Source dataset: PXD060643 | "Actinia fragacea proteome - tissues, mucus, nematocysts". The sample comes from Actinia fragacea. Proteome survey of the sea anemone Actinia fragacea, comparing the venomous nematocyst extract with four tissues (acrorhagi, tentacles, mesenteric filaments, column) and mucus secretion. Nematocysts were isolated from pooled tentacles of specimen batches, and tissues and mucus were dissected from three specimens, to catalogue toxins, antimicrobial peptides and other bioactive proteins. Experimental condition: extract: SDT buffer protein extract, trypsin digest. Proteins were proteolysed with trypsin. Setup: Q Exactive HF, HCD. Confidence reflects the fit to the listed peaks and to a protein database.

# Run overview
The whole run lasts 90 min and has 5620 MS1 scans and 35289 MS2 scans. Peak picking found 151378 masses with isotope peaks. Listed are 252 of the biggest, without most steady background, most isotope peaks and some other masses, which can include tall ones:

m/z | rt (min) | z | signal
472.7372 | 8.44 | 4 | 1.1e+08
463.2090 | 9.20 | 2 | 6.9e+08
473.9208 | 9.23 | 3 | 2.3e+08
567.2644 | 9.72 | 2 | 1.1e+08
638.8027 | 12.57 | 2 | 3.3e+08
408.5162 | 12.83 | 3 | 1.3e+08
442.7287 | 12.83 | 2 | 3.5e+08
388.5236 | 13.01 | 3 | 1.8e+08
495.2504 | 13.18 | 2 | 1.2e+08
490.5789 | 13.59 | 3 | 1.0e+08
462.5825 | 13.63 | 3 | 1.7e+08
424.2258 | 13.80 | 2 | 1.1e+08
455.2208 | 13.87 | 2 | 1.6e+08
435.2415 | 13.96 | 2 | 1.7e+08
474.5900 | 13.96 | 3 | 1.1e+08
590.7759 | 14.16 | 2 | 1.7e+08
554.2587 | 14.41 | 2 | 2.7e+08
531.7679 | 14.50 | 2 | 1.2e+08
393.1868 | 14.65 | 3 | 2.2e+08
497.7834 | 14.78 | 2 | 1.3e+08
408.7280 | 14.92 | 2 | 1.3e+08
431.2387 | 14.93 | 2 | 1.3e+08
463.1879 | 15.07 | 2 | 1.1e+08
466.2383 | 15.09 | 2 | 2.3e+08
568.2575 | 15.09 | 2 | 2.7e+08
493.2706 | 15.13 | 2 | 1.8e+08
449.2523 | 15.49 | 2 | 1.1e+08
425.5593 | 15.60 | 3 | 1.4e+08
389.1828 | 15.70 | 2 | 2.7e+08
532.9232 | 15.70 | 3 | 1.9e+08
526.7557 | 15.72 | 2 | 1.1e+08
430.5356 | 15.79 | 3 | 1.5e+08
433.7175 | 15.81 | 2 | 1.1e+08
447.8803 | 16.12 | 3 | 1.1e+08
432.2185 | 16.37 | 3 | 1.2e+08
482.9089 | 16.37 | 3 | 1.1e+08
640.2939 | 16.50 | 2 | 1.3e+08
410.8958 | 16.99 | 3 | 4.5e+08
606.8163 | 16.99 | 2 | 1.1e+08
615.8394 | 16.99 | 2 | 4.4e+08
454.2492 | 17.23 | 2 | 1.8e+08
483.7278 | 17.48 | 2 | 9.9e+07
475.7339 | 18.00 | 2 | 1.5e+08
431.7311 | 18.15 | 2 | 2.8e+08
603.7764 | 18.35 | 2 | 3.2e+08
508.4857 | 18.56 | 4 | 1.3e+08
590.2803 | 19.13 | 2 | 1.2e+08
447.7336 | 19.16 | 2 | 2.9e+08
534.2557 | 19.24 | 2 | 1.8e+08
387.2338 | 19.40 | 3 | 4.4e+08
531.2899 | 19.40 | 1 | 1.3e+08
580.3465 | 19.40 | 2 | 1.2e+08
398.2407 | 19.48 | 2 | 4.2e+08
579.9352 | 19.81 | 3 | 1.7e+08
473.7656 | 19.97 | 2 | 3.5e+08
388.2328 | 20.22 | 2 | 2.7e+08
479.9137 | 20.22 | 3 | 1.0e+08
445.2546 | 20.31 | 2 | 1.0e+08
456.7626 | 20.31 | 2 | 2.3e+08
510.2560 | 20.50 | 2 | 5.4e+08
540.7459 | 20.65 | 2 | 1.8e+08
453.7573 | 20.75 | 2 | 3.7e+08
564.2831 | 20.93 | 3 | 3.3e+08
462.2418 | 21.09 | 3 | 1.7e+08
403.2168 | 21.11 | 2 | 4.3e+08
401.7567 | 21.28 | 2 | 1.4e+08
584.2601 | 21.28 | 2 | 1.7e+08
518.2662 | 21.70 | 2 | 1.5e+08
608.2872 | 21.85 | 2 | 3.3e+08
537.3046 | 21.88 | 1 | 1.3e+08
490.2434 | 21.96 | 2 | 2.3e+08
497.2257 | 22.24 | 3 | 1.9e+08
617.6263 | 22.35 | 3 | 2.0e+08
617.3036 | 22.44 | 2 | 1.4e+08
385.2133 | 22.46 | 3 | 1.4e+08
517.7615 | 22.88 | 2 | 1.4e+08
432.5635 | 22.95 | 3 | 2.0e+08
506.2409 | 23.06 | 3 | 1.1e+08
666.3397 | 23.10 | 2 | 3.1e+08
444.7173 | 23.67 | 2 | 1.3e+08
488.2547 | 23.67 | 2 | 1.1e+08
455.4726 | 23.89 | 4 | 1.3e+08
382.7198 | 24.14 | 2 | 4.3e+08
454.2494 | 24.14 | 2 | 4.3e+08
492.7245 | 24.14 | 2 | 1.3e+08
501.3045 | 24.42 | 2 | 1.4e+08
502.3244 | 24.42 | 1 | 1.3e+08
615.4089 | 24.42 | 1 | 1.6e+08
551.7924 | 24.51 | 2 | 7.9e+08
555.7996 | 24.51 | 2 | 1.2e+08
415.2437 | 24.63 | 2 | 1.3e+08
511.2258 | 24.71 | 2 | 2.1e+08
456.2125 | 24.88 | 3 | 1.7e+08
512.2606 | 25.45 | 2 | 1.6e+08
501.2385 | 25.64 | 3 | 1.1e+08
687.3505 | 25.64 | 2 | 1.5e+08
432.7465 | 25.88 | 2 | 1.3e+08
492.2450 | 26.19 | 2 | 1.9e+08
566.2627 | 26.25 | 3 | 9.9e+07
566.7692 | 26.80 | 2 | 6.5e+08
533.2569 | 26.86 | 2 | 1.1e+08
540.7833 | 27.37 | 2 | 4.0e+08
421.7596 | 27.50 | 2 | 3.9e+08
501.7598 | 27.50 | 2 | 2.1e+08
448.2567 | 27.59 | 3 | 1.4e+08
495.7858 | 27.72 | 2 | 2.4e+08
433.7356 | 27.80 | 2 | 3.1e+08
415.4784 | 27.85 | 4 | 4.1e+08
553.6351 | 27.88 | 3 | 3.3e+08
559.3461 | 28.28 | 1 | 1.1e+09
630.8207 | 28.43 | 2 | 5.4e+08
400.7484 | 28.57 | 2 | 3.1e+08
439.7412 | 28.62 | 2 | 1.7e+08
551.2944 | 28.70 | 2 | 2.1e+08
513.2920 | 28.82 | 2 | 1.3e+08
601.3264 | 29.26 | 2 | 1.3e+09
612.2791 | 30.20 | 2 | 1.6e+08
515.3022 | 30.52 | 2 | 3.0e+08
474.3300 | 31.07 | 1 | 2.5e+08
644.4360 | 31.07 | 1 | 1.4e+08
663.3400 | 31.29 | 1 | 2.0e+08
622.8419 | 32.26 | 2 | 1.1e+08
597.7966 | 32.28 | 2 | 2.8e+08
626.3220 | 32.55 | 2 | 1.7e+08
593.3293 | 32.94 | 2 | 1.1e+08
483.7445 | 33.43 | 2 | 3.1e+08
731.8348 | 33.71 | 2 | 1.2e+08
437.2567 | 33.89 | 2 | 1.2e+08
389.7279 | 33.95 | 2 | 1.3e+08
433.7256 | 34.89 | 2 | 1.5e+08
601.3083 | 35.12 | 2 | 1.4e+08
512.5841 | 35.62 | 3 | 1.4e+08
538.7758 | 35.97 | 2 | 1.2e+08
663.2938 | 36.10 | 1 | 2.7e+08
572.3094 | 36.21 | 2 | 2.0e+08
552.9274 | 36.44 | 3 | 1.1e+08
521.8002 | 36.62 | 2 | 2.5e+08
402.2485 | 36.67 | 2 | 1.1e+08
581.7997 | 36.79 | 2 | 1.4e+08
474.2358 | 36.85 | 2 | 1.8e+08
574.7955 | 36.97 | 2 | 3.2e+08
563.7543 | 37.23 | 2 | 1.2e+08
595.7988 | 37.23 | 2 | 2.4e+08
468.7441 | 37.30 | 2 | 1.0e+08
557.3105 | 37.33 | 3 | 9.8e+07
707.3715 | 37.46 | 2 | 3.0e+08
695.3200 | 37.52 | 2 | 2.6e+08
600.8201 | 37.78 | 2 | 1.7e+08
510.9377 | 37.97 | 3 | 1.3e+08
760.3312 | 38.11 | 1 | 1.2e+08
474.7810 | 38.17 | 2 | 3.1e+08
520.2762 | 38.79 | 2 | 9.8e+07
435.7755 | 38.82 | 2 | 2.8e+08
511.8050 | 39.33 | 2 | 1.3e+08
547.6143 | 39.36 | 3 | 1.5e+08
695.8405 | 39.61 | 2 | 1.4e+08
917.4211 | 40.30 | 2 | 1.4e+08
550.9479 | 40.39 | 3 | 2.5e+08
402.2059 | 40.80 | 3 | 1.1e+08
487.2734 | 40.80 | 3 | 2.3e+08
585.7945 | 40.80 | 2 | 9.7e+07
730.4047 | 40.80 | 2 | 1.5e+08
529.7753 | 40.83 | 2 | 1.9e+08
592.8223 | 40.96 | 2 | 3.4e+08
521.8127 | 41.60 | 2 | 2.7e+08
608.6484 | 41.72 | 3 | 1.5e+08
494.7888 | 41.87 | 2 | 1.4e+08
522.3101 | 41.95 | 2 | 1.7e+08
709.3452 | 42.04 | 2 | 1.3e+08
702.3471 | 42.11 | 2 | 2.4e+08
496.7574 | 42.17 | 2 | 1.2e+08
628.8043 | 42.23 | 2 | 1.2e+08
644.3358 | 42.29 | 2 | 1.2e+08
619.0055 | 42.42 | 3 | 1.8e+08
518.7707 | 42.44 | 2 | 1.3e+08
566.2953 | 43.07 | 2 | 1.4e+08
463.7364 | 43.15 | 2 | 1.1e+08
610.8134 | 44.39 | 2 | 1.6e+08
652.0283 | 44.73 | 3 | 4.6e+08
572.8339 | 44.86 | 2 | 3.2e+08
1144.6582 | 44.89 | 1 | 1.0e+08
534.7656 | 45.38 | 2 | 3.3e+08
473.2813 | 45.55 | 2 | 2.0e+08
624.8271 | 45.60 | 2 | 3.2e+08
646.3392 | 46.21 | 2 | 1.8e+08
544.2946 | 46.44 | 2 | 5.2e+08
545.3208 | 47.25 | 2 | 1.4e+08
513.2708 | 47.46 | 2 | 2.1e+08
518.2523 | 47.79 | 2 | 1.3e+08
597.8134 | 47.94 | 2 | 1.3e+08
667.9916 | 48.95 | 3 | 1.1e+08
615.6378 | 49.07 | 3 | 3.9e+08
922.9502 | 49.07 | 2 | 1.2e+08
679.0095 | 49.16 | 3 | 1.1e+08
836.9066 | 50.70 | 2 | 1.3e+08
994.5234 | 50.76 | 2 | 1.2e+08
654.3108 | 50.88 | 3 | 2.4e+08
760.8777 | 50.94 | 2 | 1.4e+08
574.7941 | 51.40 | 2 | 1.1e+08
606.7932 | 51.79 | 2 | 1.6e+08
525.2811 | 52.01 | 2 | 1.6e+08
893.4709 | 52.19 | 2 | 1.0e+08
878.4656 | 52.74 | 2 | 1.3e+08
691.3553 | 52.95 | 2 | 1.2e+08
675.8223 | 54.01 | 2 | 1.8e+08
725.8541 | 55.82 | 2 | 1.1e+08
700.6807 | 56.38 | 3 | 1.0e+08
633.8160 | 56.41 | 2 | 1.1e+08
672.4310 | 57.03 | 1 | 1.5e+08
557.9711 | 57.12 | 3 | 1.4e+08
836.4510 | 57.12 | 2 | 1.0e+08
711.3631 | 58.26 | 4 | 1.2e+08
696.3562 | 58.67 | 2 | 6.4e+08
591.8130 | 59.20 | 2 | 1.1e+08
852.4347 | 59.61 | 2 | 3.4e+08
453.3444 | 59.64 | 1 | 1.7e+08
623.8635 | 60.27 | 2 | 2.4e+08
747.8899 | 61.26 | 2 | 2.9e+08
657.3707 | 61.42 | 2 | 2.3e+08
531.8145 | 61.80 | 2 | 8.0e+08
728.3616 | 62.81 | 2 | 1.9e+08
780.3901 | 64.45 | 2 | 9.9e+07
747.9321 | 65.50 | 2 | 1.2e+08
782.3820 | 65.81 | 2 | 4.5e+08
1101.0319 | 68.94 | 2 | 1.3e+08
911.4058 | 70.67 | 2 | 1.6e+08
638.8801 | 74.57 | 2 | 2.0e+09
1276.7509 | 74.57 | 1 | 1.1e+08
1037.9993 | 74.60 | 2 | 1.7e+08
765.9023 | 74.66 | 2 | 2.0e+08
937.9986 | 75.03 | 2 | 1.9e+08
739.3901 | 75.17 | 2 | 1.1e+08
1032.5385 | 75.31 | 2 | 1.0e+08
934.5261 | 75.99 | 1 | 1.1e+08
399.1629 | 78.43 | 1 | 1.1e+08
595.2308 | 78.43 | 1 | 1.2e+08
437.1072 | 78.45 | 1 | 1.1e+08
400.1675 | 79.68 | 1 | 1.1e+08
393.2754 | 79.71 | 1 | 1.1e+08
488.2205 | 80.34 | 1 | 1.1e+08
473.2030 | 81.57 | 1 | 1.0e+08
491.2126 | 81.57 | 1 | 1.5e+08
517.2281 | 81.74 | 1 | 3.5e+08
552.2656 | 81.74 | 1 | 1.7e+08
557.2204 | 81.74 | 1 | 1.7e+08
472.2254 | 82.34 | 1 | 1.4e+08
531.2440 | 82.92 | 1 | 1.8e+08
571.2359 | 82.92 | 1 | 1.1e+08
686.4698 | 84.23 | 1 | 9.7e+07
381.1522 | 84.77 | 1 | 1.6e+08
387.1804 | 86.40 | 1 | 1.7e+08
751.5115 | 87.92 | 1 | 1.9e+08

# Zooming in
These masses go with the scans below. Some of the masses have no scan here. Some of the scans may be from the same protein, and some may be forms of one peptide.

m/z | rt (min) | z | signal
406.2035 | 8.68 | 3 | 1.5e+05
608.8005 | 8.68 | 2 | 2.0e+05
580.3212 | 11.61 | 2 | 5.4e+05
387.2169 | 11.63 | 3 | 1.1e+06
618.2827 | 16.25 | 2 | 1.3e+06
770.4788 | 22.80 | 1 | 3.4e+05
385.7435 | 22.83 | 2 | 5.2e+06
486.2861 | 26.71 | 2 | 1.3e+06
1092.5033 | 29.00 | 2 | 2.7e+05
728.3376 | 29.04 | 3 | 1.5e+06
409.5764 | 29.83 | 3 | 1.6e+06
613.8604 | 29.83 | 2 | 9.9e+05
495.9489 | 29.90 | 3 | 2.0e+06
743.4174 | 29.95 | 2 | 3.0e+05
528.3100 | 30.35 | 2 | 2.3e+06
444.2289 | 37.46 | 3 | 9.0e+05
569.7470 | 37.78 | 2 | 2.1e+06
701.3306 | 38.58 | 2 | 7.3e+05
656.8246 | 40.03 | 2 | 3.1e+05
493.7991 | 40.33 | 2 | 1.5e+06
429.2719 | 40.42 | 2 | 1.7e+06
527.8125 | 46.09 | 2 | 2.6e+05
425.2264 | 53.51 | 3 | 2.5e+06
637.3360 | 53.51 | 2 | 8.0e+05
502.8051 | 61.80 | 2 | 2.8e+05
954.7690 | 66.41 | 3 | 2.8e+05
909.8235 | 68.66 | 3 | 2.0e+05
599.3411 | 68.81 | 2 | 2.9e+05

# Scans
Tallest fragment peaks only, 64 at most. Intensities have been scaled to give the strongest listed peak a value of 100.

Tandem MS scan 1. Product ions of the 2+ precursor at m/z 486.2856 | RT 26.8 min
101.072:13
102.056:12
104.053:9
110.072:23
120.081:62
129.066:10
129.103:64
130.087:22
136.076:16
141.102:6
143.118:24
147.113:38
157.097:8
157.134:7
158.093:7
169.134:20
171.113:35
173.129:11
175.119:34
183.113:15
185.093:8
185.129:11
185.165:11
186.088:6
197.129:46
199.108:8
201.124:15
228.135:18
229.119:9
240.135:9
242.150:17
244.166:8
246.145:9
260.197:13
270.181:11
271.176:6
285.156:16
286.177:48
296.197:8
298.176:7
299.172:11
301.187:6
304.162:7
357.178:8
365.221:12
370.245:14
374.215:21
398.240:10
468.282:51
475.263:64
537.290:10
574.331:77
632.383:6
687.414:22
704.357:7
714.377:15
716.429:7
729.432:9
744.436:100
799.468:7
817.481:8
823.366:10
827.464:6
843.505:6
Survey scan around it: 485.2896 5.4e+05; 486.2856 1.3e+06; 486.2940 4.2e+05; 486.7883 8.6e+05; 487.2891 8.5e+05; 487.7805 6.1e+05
Ions assigned: 175.119 (y1 +R), 374.215 (y4 +GAA), 475.263 (y5 +T), 574.331 (y6 +V), 687.414 (y7 +L), 744.436 (y8 +G), 843.505 (y9 +V), 129.066 (b2 +GA), 228.135 (b3 +V), 285.156 (b4 +G), 398.240 (b5 +L), 158.093 (y1-NH3), 101.072 (a2), 370.245 (a5), 270.181 (internal VGL)
Top candidate: GAVGLVTGAAR - 0.99

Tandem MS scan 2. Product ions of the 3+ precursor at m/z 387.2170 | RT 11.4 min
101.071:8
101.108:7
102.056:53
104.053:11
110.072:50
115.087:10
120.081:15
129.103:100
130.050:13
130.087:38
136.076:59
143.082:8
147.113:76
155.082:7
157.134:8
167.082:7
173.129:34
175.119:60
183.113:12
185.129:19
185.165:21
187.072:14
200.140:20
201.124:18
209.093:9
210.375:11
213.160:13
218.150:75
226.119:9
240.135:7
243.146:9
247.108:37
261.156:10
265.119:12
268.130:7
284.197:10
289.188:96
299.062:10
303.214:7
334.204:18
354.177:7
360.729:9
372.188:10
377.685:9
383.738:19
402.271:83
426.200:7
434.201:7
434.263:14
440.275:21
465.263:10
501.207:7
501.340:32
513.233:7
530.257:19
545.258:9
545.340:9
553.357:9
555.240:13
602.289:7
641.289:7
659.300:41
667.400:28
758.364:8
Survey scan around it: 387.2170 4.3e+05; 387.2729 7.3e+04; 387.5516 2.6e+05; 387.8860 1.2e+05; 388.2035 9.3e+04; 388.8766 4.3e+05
Ions assigned: 147.113 (y1 +K), 218.150 (y2 +A), 289.188 (y3 +A), 402.271 (y4 +L), 501.340 (y5 +V), 243.146 (b2 +NK), 372.188 (b3 +E), 530.257 (b5 +TG), 659.300 (b6 +E), 758.364 (b7 +V), 129.103 (y1-H2O), 130.087 (y1-NH3), 200.140 (y2-H2O), 201.124 (y2-NH3), 226.119 (b2-NH3), 354.177 (b3-H2O), 513.233 (b5-NH3), 641.289 (b6-H2O), 284.197 (internal VLA), 101.108 (immonium K), 102.056 (immonium E)
Top candidate: NKETGEVLAAK - 0.99

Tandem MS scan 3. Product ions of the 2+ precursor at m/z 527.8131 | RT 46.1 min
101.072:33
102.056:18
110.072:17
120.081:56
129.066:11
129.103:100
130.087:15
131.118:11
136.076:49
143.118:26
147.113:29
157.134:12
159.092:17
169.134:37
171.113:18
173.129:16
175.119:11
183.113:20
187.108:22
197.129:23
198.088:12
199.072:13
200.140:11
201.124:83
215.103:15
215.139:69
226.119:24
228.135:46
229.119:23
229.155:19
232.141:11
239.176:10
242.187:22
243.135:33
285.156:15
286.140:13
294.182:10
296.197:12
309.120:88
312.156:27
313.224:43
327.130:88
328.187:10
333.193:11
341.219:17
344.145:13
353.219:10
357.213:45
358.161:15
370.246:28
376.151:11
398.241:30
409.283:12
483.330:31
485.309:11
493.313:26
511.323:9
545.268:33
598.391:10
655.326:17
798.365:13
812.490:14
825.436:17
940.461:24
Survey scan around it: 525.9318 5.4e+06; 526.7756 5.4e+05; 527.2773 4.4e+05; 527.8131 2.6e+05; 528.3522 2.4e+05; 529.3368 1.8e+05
Ions assigned: 357.213 (y3 +PQL), 485.309 (y4 +K), 598.391 (y5 +L), 812.490 (y7 +DV), 243.135 (b2 +IE), 358.161 (b3 +D), 215.139 (a2), 101.072 (immonium Q), 102.056 (immonium E)
Top candidate: IEDVLKPQL - 0.90

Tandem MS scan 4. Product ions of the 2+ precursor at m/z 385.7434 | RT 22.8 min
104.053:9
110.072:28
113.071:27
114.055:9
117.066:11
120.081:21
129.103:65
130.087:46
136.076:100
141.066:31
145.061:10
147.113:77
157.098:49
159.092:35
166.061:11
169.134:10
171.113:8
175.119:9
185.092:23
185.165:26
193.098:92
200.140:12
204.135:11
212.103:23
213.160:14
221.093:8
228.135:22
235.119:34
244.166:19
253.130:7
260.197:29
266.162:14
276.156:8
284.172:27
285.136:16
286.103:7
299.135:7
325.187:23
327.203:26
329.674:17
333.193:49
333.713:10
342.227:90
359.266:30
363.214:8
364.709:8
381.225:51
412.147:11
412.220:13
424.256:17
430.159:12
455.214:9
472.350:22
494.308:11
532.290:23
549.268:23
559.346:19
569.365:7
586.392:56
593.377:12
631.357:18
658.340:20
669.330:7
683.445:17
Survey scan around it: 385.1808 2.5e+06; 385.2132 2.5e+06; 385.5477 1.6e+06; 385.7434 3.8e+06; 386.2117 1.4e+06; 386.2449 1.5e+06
Ions assigned: 147.113 (y1 +K), 260.197 (y2 +L), 359.266 (y3 +V), 472.350 (y4 +I), 586.392 (y5 +N), 683.445 (y6 +P), 342.227 (y6^2+), 185.092 (b2 +SP), 299.135 (b3 +N), 412.220 (b4 +I), 129.103 (y1-H2O), 130.087 (y1-NH3), 569.365 (y5-NH3), 333.713 (y6-NH3^2+), 157.098 (a2), 325.187 (internal PNI), 327.203 (internal NIV), 424.256 (internal PNIV)
Top candidate: SPNIVLK - 0.98

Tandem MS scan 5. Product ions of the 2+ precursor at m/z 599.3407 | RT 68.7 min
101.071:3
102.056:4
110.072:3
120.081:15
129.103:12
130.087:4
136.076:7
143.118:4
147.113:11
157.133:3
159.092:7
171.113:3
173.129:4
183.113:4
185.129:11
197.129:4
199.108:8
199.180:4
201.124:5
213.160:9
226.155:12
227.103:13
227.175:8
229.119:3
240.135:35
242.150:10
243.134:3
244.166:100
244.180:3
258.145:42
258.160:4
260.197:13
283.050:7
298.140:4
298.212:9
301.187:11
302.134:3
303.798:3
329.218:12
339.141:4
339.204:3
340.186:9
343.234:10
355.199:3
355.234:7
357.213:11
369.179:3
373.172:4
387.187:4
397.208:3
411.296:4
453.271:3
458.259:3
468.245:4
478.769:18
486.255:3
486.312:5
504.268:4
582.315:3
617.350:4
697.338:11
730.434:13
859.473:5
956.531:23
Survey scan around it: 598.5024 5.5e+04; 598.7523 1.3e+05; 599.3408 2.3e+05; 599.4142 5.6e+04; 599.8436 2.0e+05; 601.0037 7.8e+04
Ions assigned: 147.113 (y1 +K), 260.197 (y2 +L), 504.268 (y4 +ED), 617.350 (y5 +L), 730.434 (y6 +L), 859.473 (y7 +E), 956.531 (y8 +P), 478.769 (y8^2+), 242.150 (b3 +AGI), 339.204 (b4 +P), 468.245 (b5 +E), 129.103 (y1-H2O), 130.087 (y1-NH3), 357.213 (y3-H2O), 486.255 (y4-H2O), 101.071 (a2), 340.186 (internal IPE), 397.208 (internal GIPE), 453.271 (internal IPEL), 582.315 (internal PELLE), 697.338 (internal PELLED), 102.056 (immonium E)
Top candidate: AGIPELLEDLK - 0.99

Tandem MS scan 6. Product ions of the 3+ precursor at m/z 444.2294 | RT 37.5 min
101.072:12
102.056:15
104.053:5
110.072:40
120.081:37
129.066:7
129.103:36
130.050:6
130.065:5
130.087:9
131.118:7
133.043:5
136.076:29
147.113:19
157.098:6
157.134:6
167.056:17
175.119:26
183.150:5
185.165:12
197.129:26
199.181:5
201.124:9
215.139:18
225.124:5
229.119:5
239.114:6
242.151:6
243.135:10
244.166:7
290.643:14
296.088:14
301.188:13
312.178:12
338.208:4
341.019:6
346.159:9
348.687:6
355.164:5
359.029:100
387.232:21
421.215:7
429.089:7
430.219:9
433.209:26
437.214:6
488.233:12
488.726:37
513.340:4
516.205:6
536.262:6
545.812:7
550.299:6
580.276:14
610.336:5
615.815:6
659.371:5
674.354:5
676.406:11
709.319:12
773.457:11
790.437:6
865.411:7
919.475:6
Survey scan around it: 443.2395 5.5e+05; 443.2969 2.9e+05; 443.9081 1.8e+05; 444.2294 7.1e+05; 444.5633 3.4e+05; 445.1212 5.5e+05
Ions assigned: 175.119 (y1 +R), 312.178 (y2 +H), 580.276 (y4 +HM), 290.643 (y4^2+), 709.319 (y5 +E), 355.164 (y5^2+), 865.411 (y7 +GV), 433.209 (y7^2+), 225.124 (b2 +(pyro)-QI), 338.208 (b3 +L), 346.159 (y5-H2O^2+), 488.233 (y8-H2O^2+), 488.726 (y8-NH3^2+), 197.129 (a2), 101.072 (immonium Q), 102.056 (immonium E), 104.053 (immonium M), 110.072 (immonium H)
Top candidate: (pyro)-QILQGVEHMHR - 0.99

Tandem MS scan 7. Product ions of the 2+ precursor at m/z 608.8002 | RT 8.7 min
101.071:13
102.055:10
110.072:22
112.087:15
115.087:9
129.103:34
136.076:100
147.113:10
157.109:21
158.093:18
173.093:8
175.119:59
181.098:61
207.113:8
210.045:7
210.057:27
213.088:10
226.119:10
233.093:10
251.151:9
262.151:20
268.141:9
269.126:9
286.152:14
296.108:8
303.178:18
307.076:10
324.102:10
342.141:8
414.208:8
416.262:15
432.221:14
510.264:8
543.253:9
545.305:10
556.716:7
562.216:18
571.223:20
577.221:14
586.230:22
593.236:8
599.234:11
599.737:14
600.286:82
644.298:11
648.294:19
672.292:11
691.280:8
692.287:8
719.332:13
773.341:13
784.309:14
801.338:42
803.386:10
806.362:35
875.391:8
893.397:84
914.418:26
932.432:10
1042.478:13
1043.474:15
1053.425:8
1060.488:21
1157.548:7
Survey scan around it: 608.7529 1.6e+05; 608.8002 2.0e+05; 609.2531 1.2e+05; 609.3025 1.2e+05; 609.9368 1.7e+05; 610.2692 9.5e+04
Ions assigned: 175.119 (y1 +R), 303.178 (y2 +Q), 416.262 (y3 +L), 545.305 (y4 +E), 803.386 (y6 +EE), 932.432 (y7 +E), 1060.488 (y8 +Q), 414.208 (b3 +RQE), 543.253 (b4 +E), 672.292 (b5 +E), 801.338 (b6 +E), 914.418 (b7 +L), 1042.478 (b8 +Q), 157.109 (y1-H2O), 158.093 (y1-NH3), 286.152 (y2-NH3), 1043.474 (y8-NH3), 268.141 (b2-NH3), 784.309 (b6-NH3), 644.298 (a5), 773.341 (a6), 600.286 (prec-NH3^2+), 101.071 (immonium Q), 102.055 (immonium E), 112.087 (immonium R-NH3)
Top candidate: RQEEEELQR - 0.99

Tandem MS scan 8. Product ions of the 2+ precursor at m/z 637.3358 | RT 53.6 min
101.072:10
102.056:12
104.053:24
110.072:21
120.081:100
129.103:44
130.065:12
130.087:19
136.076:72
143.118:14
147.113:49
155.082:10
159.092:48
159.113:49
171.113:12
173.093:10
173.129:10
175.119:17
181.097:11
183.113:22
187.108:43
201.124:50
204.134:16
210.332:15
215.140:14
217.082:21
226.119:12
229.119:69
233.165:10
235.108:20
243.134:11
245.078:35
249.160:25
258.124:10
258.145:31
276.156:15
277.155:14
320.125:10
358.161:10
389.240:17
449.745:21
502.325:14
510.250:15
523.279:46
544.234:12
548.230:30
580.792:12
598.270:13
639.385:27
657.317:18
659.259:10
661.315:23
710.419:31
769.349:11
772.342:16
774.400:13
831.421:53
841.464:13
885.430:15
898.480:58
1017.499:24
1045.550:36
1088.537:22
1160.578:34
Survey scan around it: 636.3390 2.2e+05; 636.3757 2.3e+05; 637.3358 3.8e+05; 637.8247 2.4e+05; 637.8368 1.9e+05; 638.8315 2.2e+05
Ions assigned: 147.113 (y1 +K), 276.156 (y2 +E), 389.240 (y3 +L), 502.325 (y4 +I), 639.385 (y5 +H), 710.419 (y6 +A), 841.464 (y7 +M), 898.480 (y8 +G), 449.745 (y8^2+), 1045.550 (y9 +F), 523.279 (y9^2+), 1160.578 (y10 +D), 580.792 (y10^2+), 229.119 (b2 +ID), 772.342 (b7), 885.430 (b8 +I), 129.103 (y1-H2O), 130.087 (y1-NH3), 258.145 (y2-H2O), 201.124 (a2), 215.140 (internal LE-CO), 243.134 (internal LE), 320.125 (internal DFG), 102.056 (immonium E), 104.053 (immonium M), 110.072 (immonium H), 120.081 (immonium F)
Top candidate: IDFGMAHILEK - 0.99

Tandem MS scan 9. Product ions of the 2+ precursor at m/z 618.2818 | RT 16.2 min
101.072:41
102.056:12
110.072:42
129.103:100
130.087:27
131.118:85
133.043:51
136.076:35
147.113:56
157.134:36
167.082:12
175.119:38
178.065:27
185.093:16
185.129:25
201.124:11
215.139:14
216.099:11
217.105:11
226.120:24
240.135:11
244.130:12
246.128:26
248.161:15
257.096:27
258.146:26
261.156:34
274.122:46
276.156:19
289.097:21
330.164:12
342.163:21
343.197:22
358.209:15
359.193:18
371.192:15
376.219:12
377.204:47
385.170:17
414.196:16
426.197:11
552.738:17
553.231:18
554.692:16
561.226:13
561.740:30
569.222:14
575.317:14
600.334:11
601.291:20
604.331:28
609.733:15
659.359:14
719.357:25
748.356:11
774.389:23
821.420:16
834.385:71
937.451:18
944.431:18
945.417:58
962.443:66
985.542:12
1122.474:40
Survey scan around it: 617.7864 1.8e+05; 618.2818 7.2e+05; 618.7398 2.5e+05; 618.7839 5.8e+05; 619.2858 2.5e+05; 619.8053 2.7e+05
Ions assigned: 147.113 (y1 +K), 276.156 (y2 +E), 377.204 (y3 +T), 604.331 (y5 +NL), 719.357 (y6 +D), 834.385 (y7 +D), 962.443 (y8 +Q), 1122.474 (y9 +C(cam)), 561.740 (y9^2+), 274.122 (b2 +IC(cam)), 129.103 (y1-H2O), 130.087 (y1-NH3), 258.146 (y2-H2O), 359.193 (y3-H2O), 944.431 (y8-H2O), 945.417 (y8-NH3), 552.738 (y9-H2O^2+), 553.231 (y9-NH3^2+), 246.128 (a2), 101.072 (immonium Q), 102.056 (immonium E), 133.043 (immonium C(cam))
Top candidate: IC(cam)QDDNLTEK - 0.99

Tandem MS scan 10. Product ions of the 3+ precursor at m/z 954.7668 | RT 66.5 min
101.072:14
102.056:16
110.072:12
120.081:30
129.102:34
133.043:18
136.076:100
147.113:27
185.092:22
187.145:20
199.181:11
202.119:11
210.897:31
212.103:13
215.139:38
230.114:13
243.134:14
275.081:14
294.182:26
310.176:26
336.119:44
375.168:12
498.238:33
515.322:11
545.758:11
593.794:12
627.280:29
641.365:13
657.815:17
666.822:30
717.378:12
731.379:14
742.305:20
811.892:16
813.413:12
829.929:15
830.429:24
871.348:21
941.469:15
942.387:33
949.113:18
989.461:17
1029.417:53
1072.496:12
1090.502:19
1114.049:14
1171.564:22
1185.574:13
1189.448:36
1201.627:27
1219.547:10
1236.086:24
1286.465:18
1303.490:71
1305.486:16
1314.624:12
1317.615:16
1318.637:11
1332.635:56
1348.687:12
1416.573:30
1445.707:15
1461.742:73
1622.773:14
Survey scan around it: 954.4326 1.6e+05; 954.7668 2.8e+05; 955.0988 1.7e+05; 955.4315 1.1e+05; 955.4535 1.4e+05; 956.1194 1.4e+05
Ions assigned: 147.113 (y1 +K), 310.176 (y2 +Y), 498.238 (y4 +GM), 627.280 (y5 +E), 742.305 (y6 +D), 871.348 (y7 +E), 942.387 (y8 +A), 1029.417 (y9 +S), 1189.448 (y10 +C(cam)), 1303.490 (y11 +N), 1416.573 (y12 +L), 215.139 (b2 +IT), 375.168 (b3 +C(cam)), 989.461 (b8), 1090.502 (b9 +T), 545.758 (b9^2+), 1332.635 (b11 +LE), 666.822 (b11^2+), 1445.707 (b12 +I), 129.102 (y1-H2O), 1286.465 (y11-NH3), 1072.496 (b9-H2O), 1185.574 (b10-H2O), 1314.624 (b11-H2O), 657.815 (b11-H2O^2+), 187.145 (a2), 243.134 (internal LE), 275.081 (internal NC(cam)), 102.056 (immonium E), 133.043 (immonium C(cam)), 136.076 (immonium Y)
Top candidate: ITC(cam)EEDKLTLEILNC(cam)SAEDEGMYK isolated at M+1 - 0.99

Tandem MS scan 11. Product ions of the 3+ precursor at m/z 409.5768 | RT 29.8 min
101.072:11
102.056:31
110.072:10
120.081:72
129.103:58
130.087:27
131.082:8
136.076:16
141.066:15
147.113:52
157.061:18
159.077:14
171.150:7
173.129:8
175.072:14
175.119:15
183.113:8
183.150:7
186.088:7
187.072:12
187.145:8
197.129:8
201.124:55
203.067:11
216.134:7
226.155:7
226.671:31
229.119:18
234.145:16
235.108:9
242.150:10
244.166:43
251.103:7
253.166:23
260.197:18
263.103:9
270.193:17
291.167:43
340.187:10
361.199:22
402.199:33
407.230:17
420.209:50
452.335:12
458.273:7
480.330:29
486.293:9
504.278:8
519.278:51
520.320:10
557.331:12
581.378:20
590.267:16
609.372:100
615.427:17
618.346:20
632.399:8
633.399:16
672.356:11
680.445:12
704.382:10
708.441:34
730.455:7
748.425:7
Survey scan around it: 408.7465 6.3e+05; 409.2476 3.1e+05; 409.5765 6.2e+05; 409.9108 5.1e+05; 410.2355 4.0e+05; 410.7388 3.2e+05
Ions assigned: 147.113 (y1 +K), 234.145 (y2 +S), 291.167 (y3 +G), 420.209 (y4 +E), 519.278 (y5 +V), 618.346 (y6 +V), 270.193 (b2 +LR), 480.330 (b4 +PL), 609.372 (b5 +E), 708.441 (b6 +V), 129.103 (y1-H2O), 130.087 (y1-NH3), 216.134 (y2-H2O), 402.199 (y4-H2O), 253.166 (b2-NH3), 175.119 (b3-H2O^2+), 452.335 (a4), 581.378 (a5), 680.445 (a6), 340.187 (internal PLE), 102.056 (immonium E)
Top candidate: LRPLEVVEGSK - 0.99

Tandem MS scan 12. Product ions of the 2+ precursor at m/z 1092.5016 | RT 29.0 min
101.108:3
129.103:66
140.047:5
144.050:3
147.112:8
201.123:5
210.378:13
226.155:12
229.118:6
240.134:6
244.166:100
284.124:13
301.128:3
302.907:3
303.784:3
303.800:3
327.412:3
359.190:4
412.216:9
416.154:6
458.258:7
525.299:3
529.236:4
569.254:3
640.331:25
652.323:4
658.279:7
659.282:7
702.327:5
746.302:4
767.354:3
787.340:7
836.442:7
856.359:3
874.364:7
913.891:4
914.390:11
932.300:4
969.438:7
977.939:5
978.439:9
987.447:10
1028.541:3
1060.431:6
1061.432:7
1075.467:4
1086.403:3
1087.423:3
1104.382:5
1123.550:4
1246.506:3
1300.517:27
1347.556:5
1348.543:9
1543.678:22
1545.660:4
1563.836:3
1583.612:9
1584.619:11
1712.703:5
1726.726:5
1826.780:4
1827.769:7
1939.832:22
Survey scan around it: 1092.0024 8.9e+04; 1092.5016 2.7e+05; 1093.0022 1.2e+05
Ions assigned: 147.112 (y1 +K), 244.166 (y2 +P), 359.190 (y3 +D), 458.258 (y4 +V), 702.327 (y6 +ED), 1060.431 (y10), 1246.506 (y12 +AD), 1347.556 (y13 +T), 1543.678 (y15 +PV), 1826.780 (y18 +PAD), 913.891 (y18^2+), 977.939 (y19^2+ +K), 229.118 (b2 +VE), 525.299 (b5 +KPA), 640.331 (b6 +D), 836.442 (b8 +PV), 1123.550 (b11 +TAD), 1939.832 (b19), 129.103 (y1-H2O), 226.155 (y2-H2O), 914.390 (y8-H2O), 1712.703 (y17-NH3), 856.359 (y17-H2O^2+), 969.438 (y19-NH3^2+), 201.123 (a2), 284.124 (internal PAD), 412.216 (internal KPAD), 101.108 (immonium K), 978.439 (y19^2+ isotope), 1061.432 (y10 isotope), 1827.769 (y18 isotope)
Top candidate: VEKPADPVTADAGDDEDVDPK isolated at M+1 - 0.90

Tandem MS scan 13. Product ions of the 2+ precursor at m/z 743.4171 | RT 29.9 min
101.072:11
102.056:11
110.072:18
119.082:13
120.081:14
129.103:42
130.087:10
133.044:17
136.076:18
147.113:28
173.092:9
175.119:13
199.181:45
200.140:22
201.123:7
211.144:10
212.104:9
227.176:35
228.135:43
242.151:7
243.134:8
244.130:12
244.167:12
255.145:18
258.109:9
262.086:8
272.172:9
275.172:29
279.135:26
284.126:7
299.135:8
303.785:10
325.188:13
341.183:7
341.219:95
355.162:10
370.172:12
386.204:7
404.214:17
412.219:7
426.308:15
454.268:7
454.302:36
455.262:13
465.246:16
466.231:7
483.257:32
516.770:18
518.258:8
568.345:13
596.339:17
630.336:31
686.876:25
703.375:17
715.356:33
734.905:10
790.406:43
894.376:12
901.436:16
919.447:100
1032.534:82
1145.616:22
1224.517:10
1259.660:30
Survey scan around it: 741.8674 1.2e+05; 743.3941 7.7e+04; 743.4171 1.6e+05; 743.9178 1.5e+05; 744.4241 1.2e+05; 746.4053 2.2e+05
Ions assigned: 147.113 (y1 +K), 275.172 (y3 +GA), 404.214 (y4 +E), 518.258 (y5 +N), 703.375 (y7 +GK), 790.406 (y8 +S), 919.447 (y9 +E), 1032.534 (y10 +I), 516.770 (y10^2+), 1145.616 (y11 +L), 1259.660 (y12 +N), 630.336 (y12^2+), 686.876 (y13^2+ +L), 227.176 (b2 +IL), 341.219 (b3 +N), 454.302 (b4 +L), 129.103 (y1-H2O), 130.087 (y1-NH3), 200.140 (y2-H2O), 201.123 (y2-NH3), 386.204 (y4-H2O), 901.436 (y9-H2O), 199.181 (a2), 426.308 (a4), 734.905 (prec-NH3^2+), 228.135 (internal LN), 243.134 (internal IE), 258.109 (internal EGA), 102.056 (immonium E)
Top candidate: ILNLIESGKNEGAK - 0.99

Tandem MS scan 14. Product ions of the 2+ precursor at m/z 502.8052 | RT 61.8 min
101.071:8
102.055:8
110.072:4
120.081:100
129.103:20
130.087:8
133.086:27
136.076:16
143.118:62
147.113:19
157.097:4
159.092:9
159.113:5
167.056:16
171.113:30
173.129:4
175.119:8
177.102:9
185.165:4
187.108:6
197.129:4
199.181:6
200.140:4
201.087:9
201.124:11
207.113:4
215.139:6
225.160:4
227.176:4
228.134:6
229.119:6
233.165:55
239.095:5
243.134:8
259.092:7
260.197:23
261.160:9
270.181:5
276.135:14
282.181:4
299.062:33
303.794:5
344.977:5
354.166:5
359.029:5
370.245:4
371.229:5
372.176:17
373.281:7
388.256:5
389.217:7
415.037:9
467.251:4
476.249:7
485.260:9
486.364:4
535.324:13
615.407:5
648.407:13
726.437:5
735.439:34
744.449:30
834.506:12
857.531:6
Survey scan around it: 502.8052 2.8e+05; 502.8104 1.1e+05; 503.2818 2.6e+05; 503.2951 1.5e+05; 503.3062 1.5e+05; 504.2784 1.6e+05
Ions assigned: 147.113 (y1 +K), 260.197 (y2 +L), 373.281 (y3 +L), 486.364 (y4 +L), 615.407 (y5 +E), 744.449 (y6 +E), 857.531 (y7 +I), 261.160 (b2 +FI), 129.103 (y1-H2O), 130.087 (y1-NH3), 726.437 (y6-H2O), 233.165 (a2), 354.166 (internal IEE-H2O), 372.176 (internal IEE), 485.260 (internal IEEL), 102.055 (immonium E), 120.081 (immonium F)
Top candidate: FIEELLLK - 0.98

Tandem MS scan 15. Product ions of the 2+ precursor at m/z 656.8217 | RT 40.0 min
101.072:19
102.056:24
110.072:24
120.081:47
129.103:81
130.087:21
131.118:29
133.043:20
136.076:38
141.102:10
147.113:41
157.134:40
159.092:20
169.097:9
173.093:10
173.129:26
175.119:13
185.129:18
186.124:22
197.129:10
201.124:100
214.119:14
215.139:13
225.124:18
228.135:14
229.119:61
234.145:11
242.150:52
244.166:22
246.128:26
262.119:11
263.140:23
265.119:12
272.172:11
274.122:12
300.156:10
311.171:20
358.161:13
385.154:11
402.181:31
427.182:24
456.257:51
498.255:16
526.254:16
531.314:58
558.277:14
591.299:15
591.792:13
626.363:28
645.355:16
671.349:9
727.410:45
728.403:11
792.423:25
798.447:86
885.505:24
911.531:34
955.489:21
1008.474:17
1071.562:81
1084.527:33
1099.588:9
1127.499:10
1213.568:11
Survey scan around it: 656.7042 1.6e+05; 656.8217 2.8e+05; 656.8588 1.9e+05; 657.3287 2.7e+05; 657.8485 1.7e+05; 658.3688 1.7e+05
Ions assigned: 147.113 (y1 +K), 234.145 (y2 +S), 531.314 (y5 +PSL), 645.355 (y6 +N), 792.423 (y7 +F), 955.489 (y8 +Y), 1084.527 (y9 +E), 1213.568 (y10 +E), 229.119 (b2 +VE), 358.161 (b3 +E), 129.103 (y1-H2O), 130.087 (y1-NH3), 201.124 (a2), 102.056 (immonium E), 120.081 (immonium F), 136.076 (immonium Y)
Top candidate: VEEYFNPSLSK - 0.90

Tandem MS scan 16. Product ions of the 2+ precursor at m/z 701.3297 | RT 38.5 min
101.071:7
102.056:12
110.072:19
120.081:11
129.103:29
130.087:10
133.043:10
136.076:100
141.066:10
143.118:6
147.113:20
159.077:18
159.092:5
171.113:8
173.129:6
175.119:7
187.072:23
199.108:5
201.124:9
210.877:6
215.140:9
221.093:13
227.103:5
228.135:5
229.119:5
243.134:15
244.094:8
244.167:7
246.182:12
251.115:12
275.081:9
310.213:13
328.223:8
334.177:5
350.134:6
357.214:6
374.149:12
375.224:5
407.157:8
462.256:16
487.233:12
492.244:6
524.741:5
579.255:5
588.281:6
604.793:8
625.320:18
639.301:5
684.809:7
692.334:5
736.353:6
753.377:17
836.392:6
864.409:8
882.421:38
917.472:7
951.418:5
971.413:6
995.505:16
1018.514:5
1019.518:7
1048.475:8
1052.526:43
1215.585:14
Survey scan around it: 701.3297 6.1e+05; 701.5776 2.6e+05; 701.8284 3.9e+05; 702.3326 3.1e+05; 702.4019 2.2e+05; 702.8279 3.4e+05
Ions assigned: 147.113 (y1 +K), 246.182 (y2 +V), 375.224 (y3 +E), 462.256 (y4 +S), 625.320 (y5 +Y), 753.377 (y6 +Q), 882.421 (y7 +E), 995.505 (y8 +L), 1052.526 (y9 +G), 1215.585 (y10 +Y), 187.072 (b2 +GE), 350.134 (b3 +Y), 407.157 (b4 +G), 129.103 (y1-H2O), 130.087 (y1-NH3), 357.214 (y3-H2O), 736.353 (y6-NH3), 864.409 (y7-H2O), 159.077 (a2), 143.118 (internal GL-CO), 171.113 (internal GL), 201.124 (internal EV-CO), 215.140 (internal LE-CO), 221.093 (internal YG), 229.119 (internal EV), 243.134 (internal LE), 334.177 (internal YGL), 101.071 (immonium Q), 102.056 (immonium E), 136.076 (immonium Y)
Top candidate: GEYGLEQYSEVK - 0.99

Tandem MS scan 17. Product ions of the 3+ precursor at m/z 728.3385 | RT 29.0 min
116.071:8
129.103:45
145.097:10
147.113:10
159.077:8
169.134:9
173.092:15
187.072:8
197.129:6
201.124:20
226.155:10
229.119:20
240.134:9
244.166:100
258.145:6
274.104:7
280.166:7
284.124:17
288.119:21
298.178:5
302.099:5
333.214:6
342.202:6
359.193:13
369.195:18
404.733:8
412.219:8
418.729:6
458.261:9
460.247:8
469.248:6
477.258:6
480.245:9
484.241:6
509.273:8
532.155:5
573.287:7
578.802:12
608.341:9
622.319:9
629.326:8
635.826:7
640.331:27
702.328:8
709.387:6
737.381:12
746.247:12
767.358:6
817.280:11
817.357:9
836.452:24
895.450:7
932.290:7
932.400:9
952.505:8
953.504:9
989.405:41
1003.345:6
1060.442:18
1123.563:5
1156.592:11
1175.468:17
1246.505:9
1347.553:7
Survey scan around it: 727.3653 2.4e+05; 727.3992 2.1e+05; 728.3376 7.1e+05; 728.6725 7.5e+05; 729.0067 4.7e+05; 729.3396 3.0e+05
Ions assigned: 147.113 (y1 +K), 244.166 (y2 +P), 359.193 (y3 +D), 458.261 (y4 +V), 573.287 (y5 +D), 702.328 (y6 +E), 817.357 (y7 +D), 989.405 (y9 +GD), 1060.442 (y10 +A), 1175.468 (y11 +D), 1246.505 (y12 +A), 1347.553 (y13 +T), 229.119 (b2 +VE), 640.331 (b6), 737.381 (b7 +P), 369.195 (b7^2+), 836.452 (b8 +V), 418.729 (b8^2+), 469.248 (b9^2+ +T), 1123.563 (b11 +AD), 129.103 (y1-H2O), 226.155 (y2-H2O), 622.319 (b6-H2O), 460.247 (b9-H2O^2+), 201.124 (a2), 709.387 (a7), 145.097 (internal TA-CO), 159.077 (internal AD-CO), 169.134 (internal PV-CO), 173.092 (internal TA), 187.072 (internal AD), 197.129 (internal PV), 240.134 (internal EK-H2O), 258.145 (internal EK), 280.166 (internal PVT-H2O), 284.124 (internal PAD), 288.119 (internal TAD), 298.178 (internal PVT), 412.219 (internal KPAD), 480.245 (internal PADPV), 484.241 (internal PVTAD)
Top candidate: VEKPADPVTADAGDDEDVDPK - 0.99

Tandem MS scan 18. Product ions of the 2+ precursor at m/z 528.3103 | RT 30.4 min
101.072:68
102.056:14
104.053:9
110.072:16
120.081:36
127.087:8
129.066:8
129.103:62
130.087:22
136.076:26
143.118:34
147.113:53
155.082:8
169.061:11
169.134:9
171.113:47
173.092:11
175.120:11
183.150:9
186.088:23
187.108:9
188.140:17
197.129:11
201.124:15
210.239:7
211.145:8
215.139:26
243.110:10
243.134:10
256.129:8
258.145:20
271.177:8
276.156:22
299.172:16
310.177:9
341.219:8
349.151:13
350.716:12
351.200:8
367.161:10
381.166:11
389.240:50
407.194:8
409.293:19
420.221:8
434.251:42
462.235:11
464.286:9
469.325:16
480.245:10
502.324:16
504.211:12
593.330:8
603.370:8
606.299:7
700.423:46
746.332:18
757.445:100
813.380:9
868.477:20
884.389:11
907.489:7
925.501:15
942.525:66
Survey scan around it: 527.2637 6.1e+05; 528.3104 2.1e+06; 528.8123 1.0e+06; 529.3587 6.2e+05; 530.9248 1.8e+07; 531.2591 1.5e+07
Ions assigned: 147.113 (y1 +K), 276.156 (y2 +E), 389.240 (y3 +L), 502.324 (y4 +I), 603.370 (y5 +T), 700.423 (y6 +P), 350.716 (y6^2+), 757.445 (y7 +G), 942.525 (y9 +GQ), 171.113 (b2 +LG), 299.172 (b3 +Q), 129.103 (y1-H2O), 130.087 (y1-NH3), 258.145 (y2-H2O), 868.477 (y8-NH3), 434.251 (y8-H2O^2+), 925.501 (y9-NH3), 143.118 (a2), 271.177 (a3), 127.087 (internal GP-CO), 155.082 (internal GP), 186.088 (internal GQ), 197.129 (internal TI-H2O), 215.139 (internal TI), 243.110 (internal GQG), 243.134 (internal LE), 256.129 (internal GPT), 101.072 (immonium Q), 102.056 (immonium E)
Top candidate: LGQGPTILEK - 0.99

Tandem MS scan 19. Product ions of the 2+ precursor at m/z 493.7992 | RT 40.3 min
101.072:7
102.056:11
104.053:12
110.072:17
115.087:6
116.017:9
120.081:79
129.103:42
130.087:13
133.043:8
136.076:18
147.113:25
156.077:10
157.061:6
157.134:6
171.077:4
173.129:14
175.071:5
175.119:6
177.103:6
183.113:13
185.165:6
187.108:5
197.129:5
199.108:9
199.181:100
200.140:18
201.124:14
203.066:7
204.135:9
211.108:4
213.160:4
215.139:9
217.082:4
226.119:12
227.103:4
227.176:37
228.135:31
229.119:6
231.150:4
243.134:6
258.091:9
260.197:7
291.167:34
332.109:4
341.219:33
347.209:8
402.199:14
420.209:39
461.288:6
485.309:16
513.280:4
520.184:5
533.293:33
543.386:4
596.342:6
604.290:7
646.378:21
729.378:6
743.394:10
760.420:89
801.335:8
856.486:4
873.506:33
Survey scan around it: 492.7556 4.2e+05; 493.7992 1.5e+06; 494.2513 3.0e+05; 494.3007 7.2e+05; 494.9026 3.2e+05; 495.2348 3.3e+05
Against scan 13, this peptide measures about 499.24 Da lighter. Recurring here: scan 13's b2, b3 and y1. Shifted by that mass: scan 13's y7 to 204.135 (y2 here), y8 to 291.167 (y3 here), y9 to 420.209 (y4 here), y10 to 533.293 (y5 here), y11 to 646.378 (y6 here).
Ions assigned: 147.113 (y1 +K), 204.135 (y2 +G), 291.167 (y3 +S), 420.209 (y4 +E), 533.293 (y5 +I), 646.378 (y6 +L), 760.420 (y7 +N), 873.506 (y8 +L), 227.176 (b2 +IL), 341.219 (b3 +N), 129.103 (y1-H2O), 130.087 (y1-NH3), 187.108 (y2-NH3), 402.199 (y4-H2O), 743.394 (y7-NH3), 856.486 (y8-NH3), 199.181 (a2), 215.139 (internal IE-CO), 217.082 (internal ES), 228.135 (internal LN), 243.134 (internal IE), 102.056 (immonium E)
Top candidate: ILNLIESGK - 0.99
Probable co-eluting peptide: KAFPC(cam)FDEPQLK (3+), giving 200.140 (b2), 260.197 (y2), 347.209 (b3), 485.309 (y4), 604.290 (b5), 729.378 (y6)

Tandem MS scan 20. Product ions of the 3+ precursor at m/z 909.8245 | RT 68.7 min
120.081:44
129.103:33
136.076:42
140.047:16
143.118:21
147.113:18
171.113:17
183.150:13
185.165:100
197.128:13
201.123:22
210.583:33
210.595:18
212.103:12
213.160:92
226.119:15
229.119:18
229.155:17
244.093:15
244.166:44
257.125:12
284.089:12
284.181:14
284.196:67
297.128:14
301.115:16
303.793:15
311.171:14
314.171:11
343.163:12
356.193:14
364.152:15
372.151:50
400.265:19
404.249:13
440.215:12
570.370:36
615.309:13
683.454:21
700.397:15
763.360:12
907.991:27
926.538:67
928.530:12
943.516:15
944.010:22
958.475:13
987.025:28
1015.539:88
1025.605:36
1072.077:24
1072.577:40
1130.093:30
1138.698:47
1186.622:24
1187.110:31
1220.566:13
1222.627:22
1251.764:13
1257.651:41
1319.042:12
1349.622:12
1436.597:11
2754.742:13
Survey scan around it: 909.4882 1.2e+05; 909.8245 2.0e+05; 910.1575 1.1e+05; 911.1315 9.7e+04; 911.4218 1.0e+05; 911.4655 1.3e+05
Ions assigned: 147.113 (y1 +K), 244.166 (y2 +P), 400.265 (y3 +R), 570.370 (y5 +GI), 683.454 (y6 +L), 926.538 (y8 +NE), 1025.605 (y9 +V), 1138.698 (y10 +L), 1251.764 (y11 +L), 907.991 (y16^2+), 943.516 (y17^2+ +A), 987.025 (y18^2+ +S), 1015.539 (y19^2+ +G), 1072.077 (y20^2+ +L), 1186.622 (y22^2+ +ND), 1257.651 (y24^2+ +AA), 213.160 (b2 +IV), 284.196 (b3 +A), 129.103 (y1-H2O), 185.165 (a2), 143.118 (internal VA-CO), 171.113 (internal VA), 201.123 (internal DL-CO), 229.119 (internal DL), 244.093 (internal NE), 257.125 (internal AAN), 301.115 (internal AND), 343.163 (internal NDL), 356.193 (internal VAAN), 372.151 (internal AAND), 944.010 (y17^2+ isotope), 1072.577 (y20^2+ isotope)
Top candidate: IVAANDLGSASSTC(cam)QLLVNELGIRPK isolated at M+1 - 0.98

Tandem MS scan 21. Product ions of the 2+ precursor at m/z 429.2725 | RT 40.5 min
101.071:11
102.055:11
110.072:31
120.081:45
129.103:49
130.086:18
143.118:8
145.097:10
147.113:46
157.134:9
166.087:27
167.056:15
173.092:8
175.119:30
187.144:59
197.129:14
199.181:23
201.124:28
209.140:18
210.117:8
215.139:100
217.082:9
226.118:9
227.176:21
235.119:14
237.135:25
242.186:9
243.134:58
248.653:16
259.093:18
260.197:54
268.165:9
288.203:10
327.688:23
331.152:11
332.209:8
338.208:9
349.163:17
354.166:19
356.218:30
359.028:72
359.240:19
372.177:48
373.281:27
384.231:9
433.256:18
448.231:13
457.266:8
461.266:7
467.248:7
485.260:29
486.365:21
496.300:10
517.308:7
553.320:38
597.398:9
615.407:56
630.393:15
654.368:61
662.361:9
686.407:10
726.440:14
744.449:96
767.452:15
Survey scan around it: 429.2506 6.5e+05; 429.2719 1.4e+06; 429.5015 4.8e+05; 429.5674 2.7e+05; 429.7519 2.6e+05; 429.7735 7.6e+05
Relative to scan 14, this peptide measures about 147.07 Da lighter. The peaks in common include that scan's y1, y2, y3, y4, y5 and y6.
Ions assigned: 147.113 (y1 +K), 260.197 (y2 +L), 373.281 (y3 +L), 486.365 (y4 +L), 615.407 (y5 +E), 744.449 (y6 +E), 243.134 (b2 +IE), 372.177 (b3 +E), 485.260 (b4 +L), 129.103 (y1-H2O), 130.086 (y1-NH3), 242.186 (y2-H2O), 597.398 (y5-H2O), 726.440 (y6-H2O), 354.166 (b3-H2O), 467.248 (b4-H2O), 215.139 (a2), 457.266 (a4), 338.208 (internal ELL-H2O), 356.218 (internal ELL), 102.055 (immonium E)
Top candidate: IEELLLK - 0.99

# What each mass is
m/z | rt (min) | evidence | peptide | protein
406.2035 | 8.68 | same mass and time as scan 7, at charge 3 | RQEEEELQR | Ankyrin repeat domain-containing protein 13D-like (A0A6P8IB23)
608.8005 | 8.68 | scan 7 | RQEEEELQR | Ankyrin repeat domain-containing protein 13D-like (A0A6P8IB23)
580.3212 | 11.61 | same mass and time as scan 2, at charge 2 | NKETGEVLAAK | Titin-like isoform X2 (A0A6P8H2N7)
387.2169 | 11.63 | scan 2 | NKETGEVLAAK | Titin-like isoform X2 (A0A6P8H2N7)
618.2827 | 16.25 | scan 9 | IC(cam)QDDNLTEK | Titin-like isoform X2 (A0A6P8H2N7)
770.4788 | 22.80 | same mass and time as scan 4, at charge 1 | SPNIVLK | Aldehyde dehydrogenase, mitochondrial-like (A0A6P8H691)
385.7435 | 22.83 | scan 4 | SPNIVLK | Aldehyde dehydrogenase, mitochondrial-like (A0A6P8H691)
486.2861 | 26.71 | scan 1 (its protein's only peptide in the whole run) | GAVGLVTGAAR | 15-hydroxyprostaglandin dehydrogenase [NAD(+)] (A0A6P8HAI3) (rests on one peptide)
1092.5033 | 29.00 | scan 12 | VEKPADPVTADAGDDEDVDPK isolated at M+1 | Titin-like isoform X2 (A0A6P8H2N7)
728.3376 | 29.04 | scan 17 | VEKPADPVTADAGDDEDVDPK | Titin-like isoform X2 (A0A6P8H2N7)
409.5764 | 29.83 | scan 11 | LRPLEVVEGSK | Titin-like isoform X2 (A0A6P8H2N7)
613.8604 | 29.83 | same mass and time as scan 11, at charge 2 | LRPLEVVEGSK | Titin-like isoform X2 (A0A6P8H2N7)
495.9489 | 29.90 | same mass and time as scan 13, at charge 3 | ILNLIESGKNEGAK | Aldehyde dehydrogenase, mitochondrial-like (A0A6P8H691)
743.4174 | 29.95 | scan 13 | ILNLIESGKNEGAK | Aldehyde dehydrogenase, mitochondrial-like (A0A6P8H691)
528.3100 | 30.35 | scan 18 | LGQGPTILEK | Titin-like isoform X2 (A0A6P8H2N7)
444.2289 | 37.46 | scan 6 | (pyro)-QILQGVEHMHR | Titin-like isoform X2 (A0A6P8H2N7)
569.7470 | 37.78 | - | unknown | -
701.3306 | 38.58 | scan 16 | GEYGLEQYSEVK | Aldehyde dehydrogenase, mitochondrial-like (A0A6P8H691)
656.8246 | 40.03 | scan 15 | VEEYFNPSLSK | Ankyrin repeat domain-containing protein 13D-like (A0A6P8IB23)
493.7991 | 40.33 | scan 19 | ILNLIESGK | Aldehyde dehydrogenase, mitochondrial-like (A0A6P8H691)
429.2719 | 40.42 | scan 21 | IEELLLK | Titin-like isoform X2 (A0A6P8H2N7)
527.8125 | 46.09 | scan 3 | IEDVLKPQL | Titin-like isoform X2 (A0A6P8H2N7)
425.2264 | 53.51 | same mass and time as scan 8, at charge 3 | IDFGMAHILEK | Titin-like isoform X2 (A0A6P8H2N7)
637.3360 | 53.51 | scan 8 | IDFGMAHILEK | Titin-like isoform X2 (A0A6P8H2N7)
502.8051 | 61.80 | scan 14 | FIEELLLK | Titin-like isoform X2 (A0A6P8H2N7)
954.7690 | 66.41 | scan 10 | ITC(cam)EEDKLTLEILNC(cam)SAEDEGMYK isolated at M+1 | Titin-like isoform X2 (A0A6P8H2N7)
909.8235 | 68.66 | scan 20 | IVAANDLGSASSTC(cam)QLLVNELGIRPK isolated at M+1 | Titin-like isoform X2 (A0A6P8H2N7)
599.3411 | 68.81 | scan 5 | AGIPELLEDLK | Ankyrin repeat domain-containing protein 13D-like (A0A6P8IB23)

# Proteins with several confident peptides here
- Scans 2, 3, 6, 8, 9, 10, 11, 12, 14, 17, 18, 20 and 21: 12 peptides of Titin-like isoform X2 (LOC116288075, A0A6P8H2N7, Actinia tenebrosa). These scans cover residues 8460-8470, 8744-8753, 9233-9258, 12184-12207, 13041-13049, 13765-13785, 13826-13836, 13892-13901, 13909-13919, 13947-13957 and 14038-14045 of its 15177 residues.
- Scans 4, 13, 16 and 19: 4 peptides of Aldehyde dehydrogenase, mitochondrial-like (LOC116289167, A0A6P8H691, Actinia tenebrosa). These scans cover residues 297-303, 377-390 and 502-513 of its 524 residues.
- Scans 5, 7 and 15: 3 peptides of Ankyrin repeat domain-containing protein 13D-like (LOC116297790, A0A6P8IB23, Actinia tenebrosa). These scans cover residues 123-133, 355-365 and 617-625 of its 634 residues.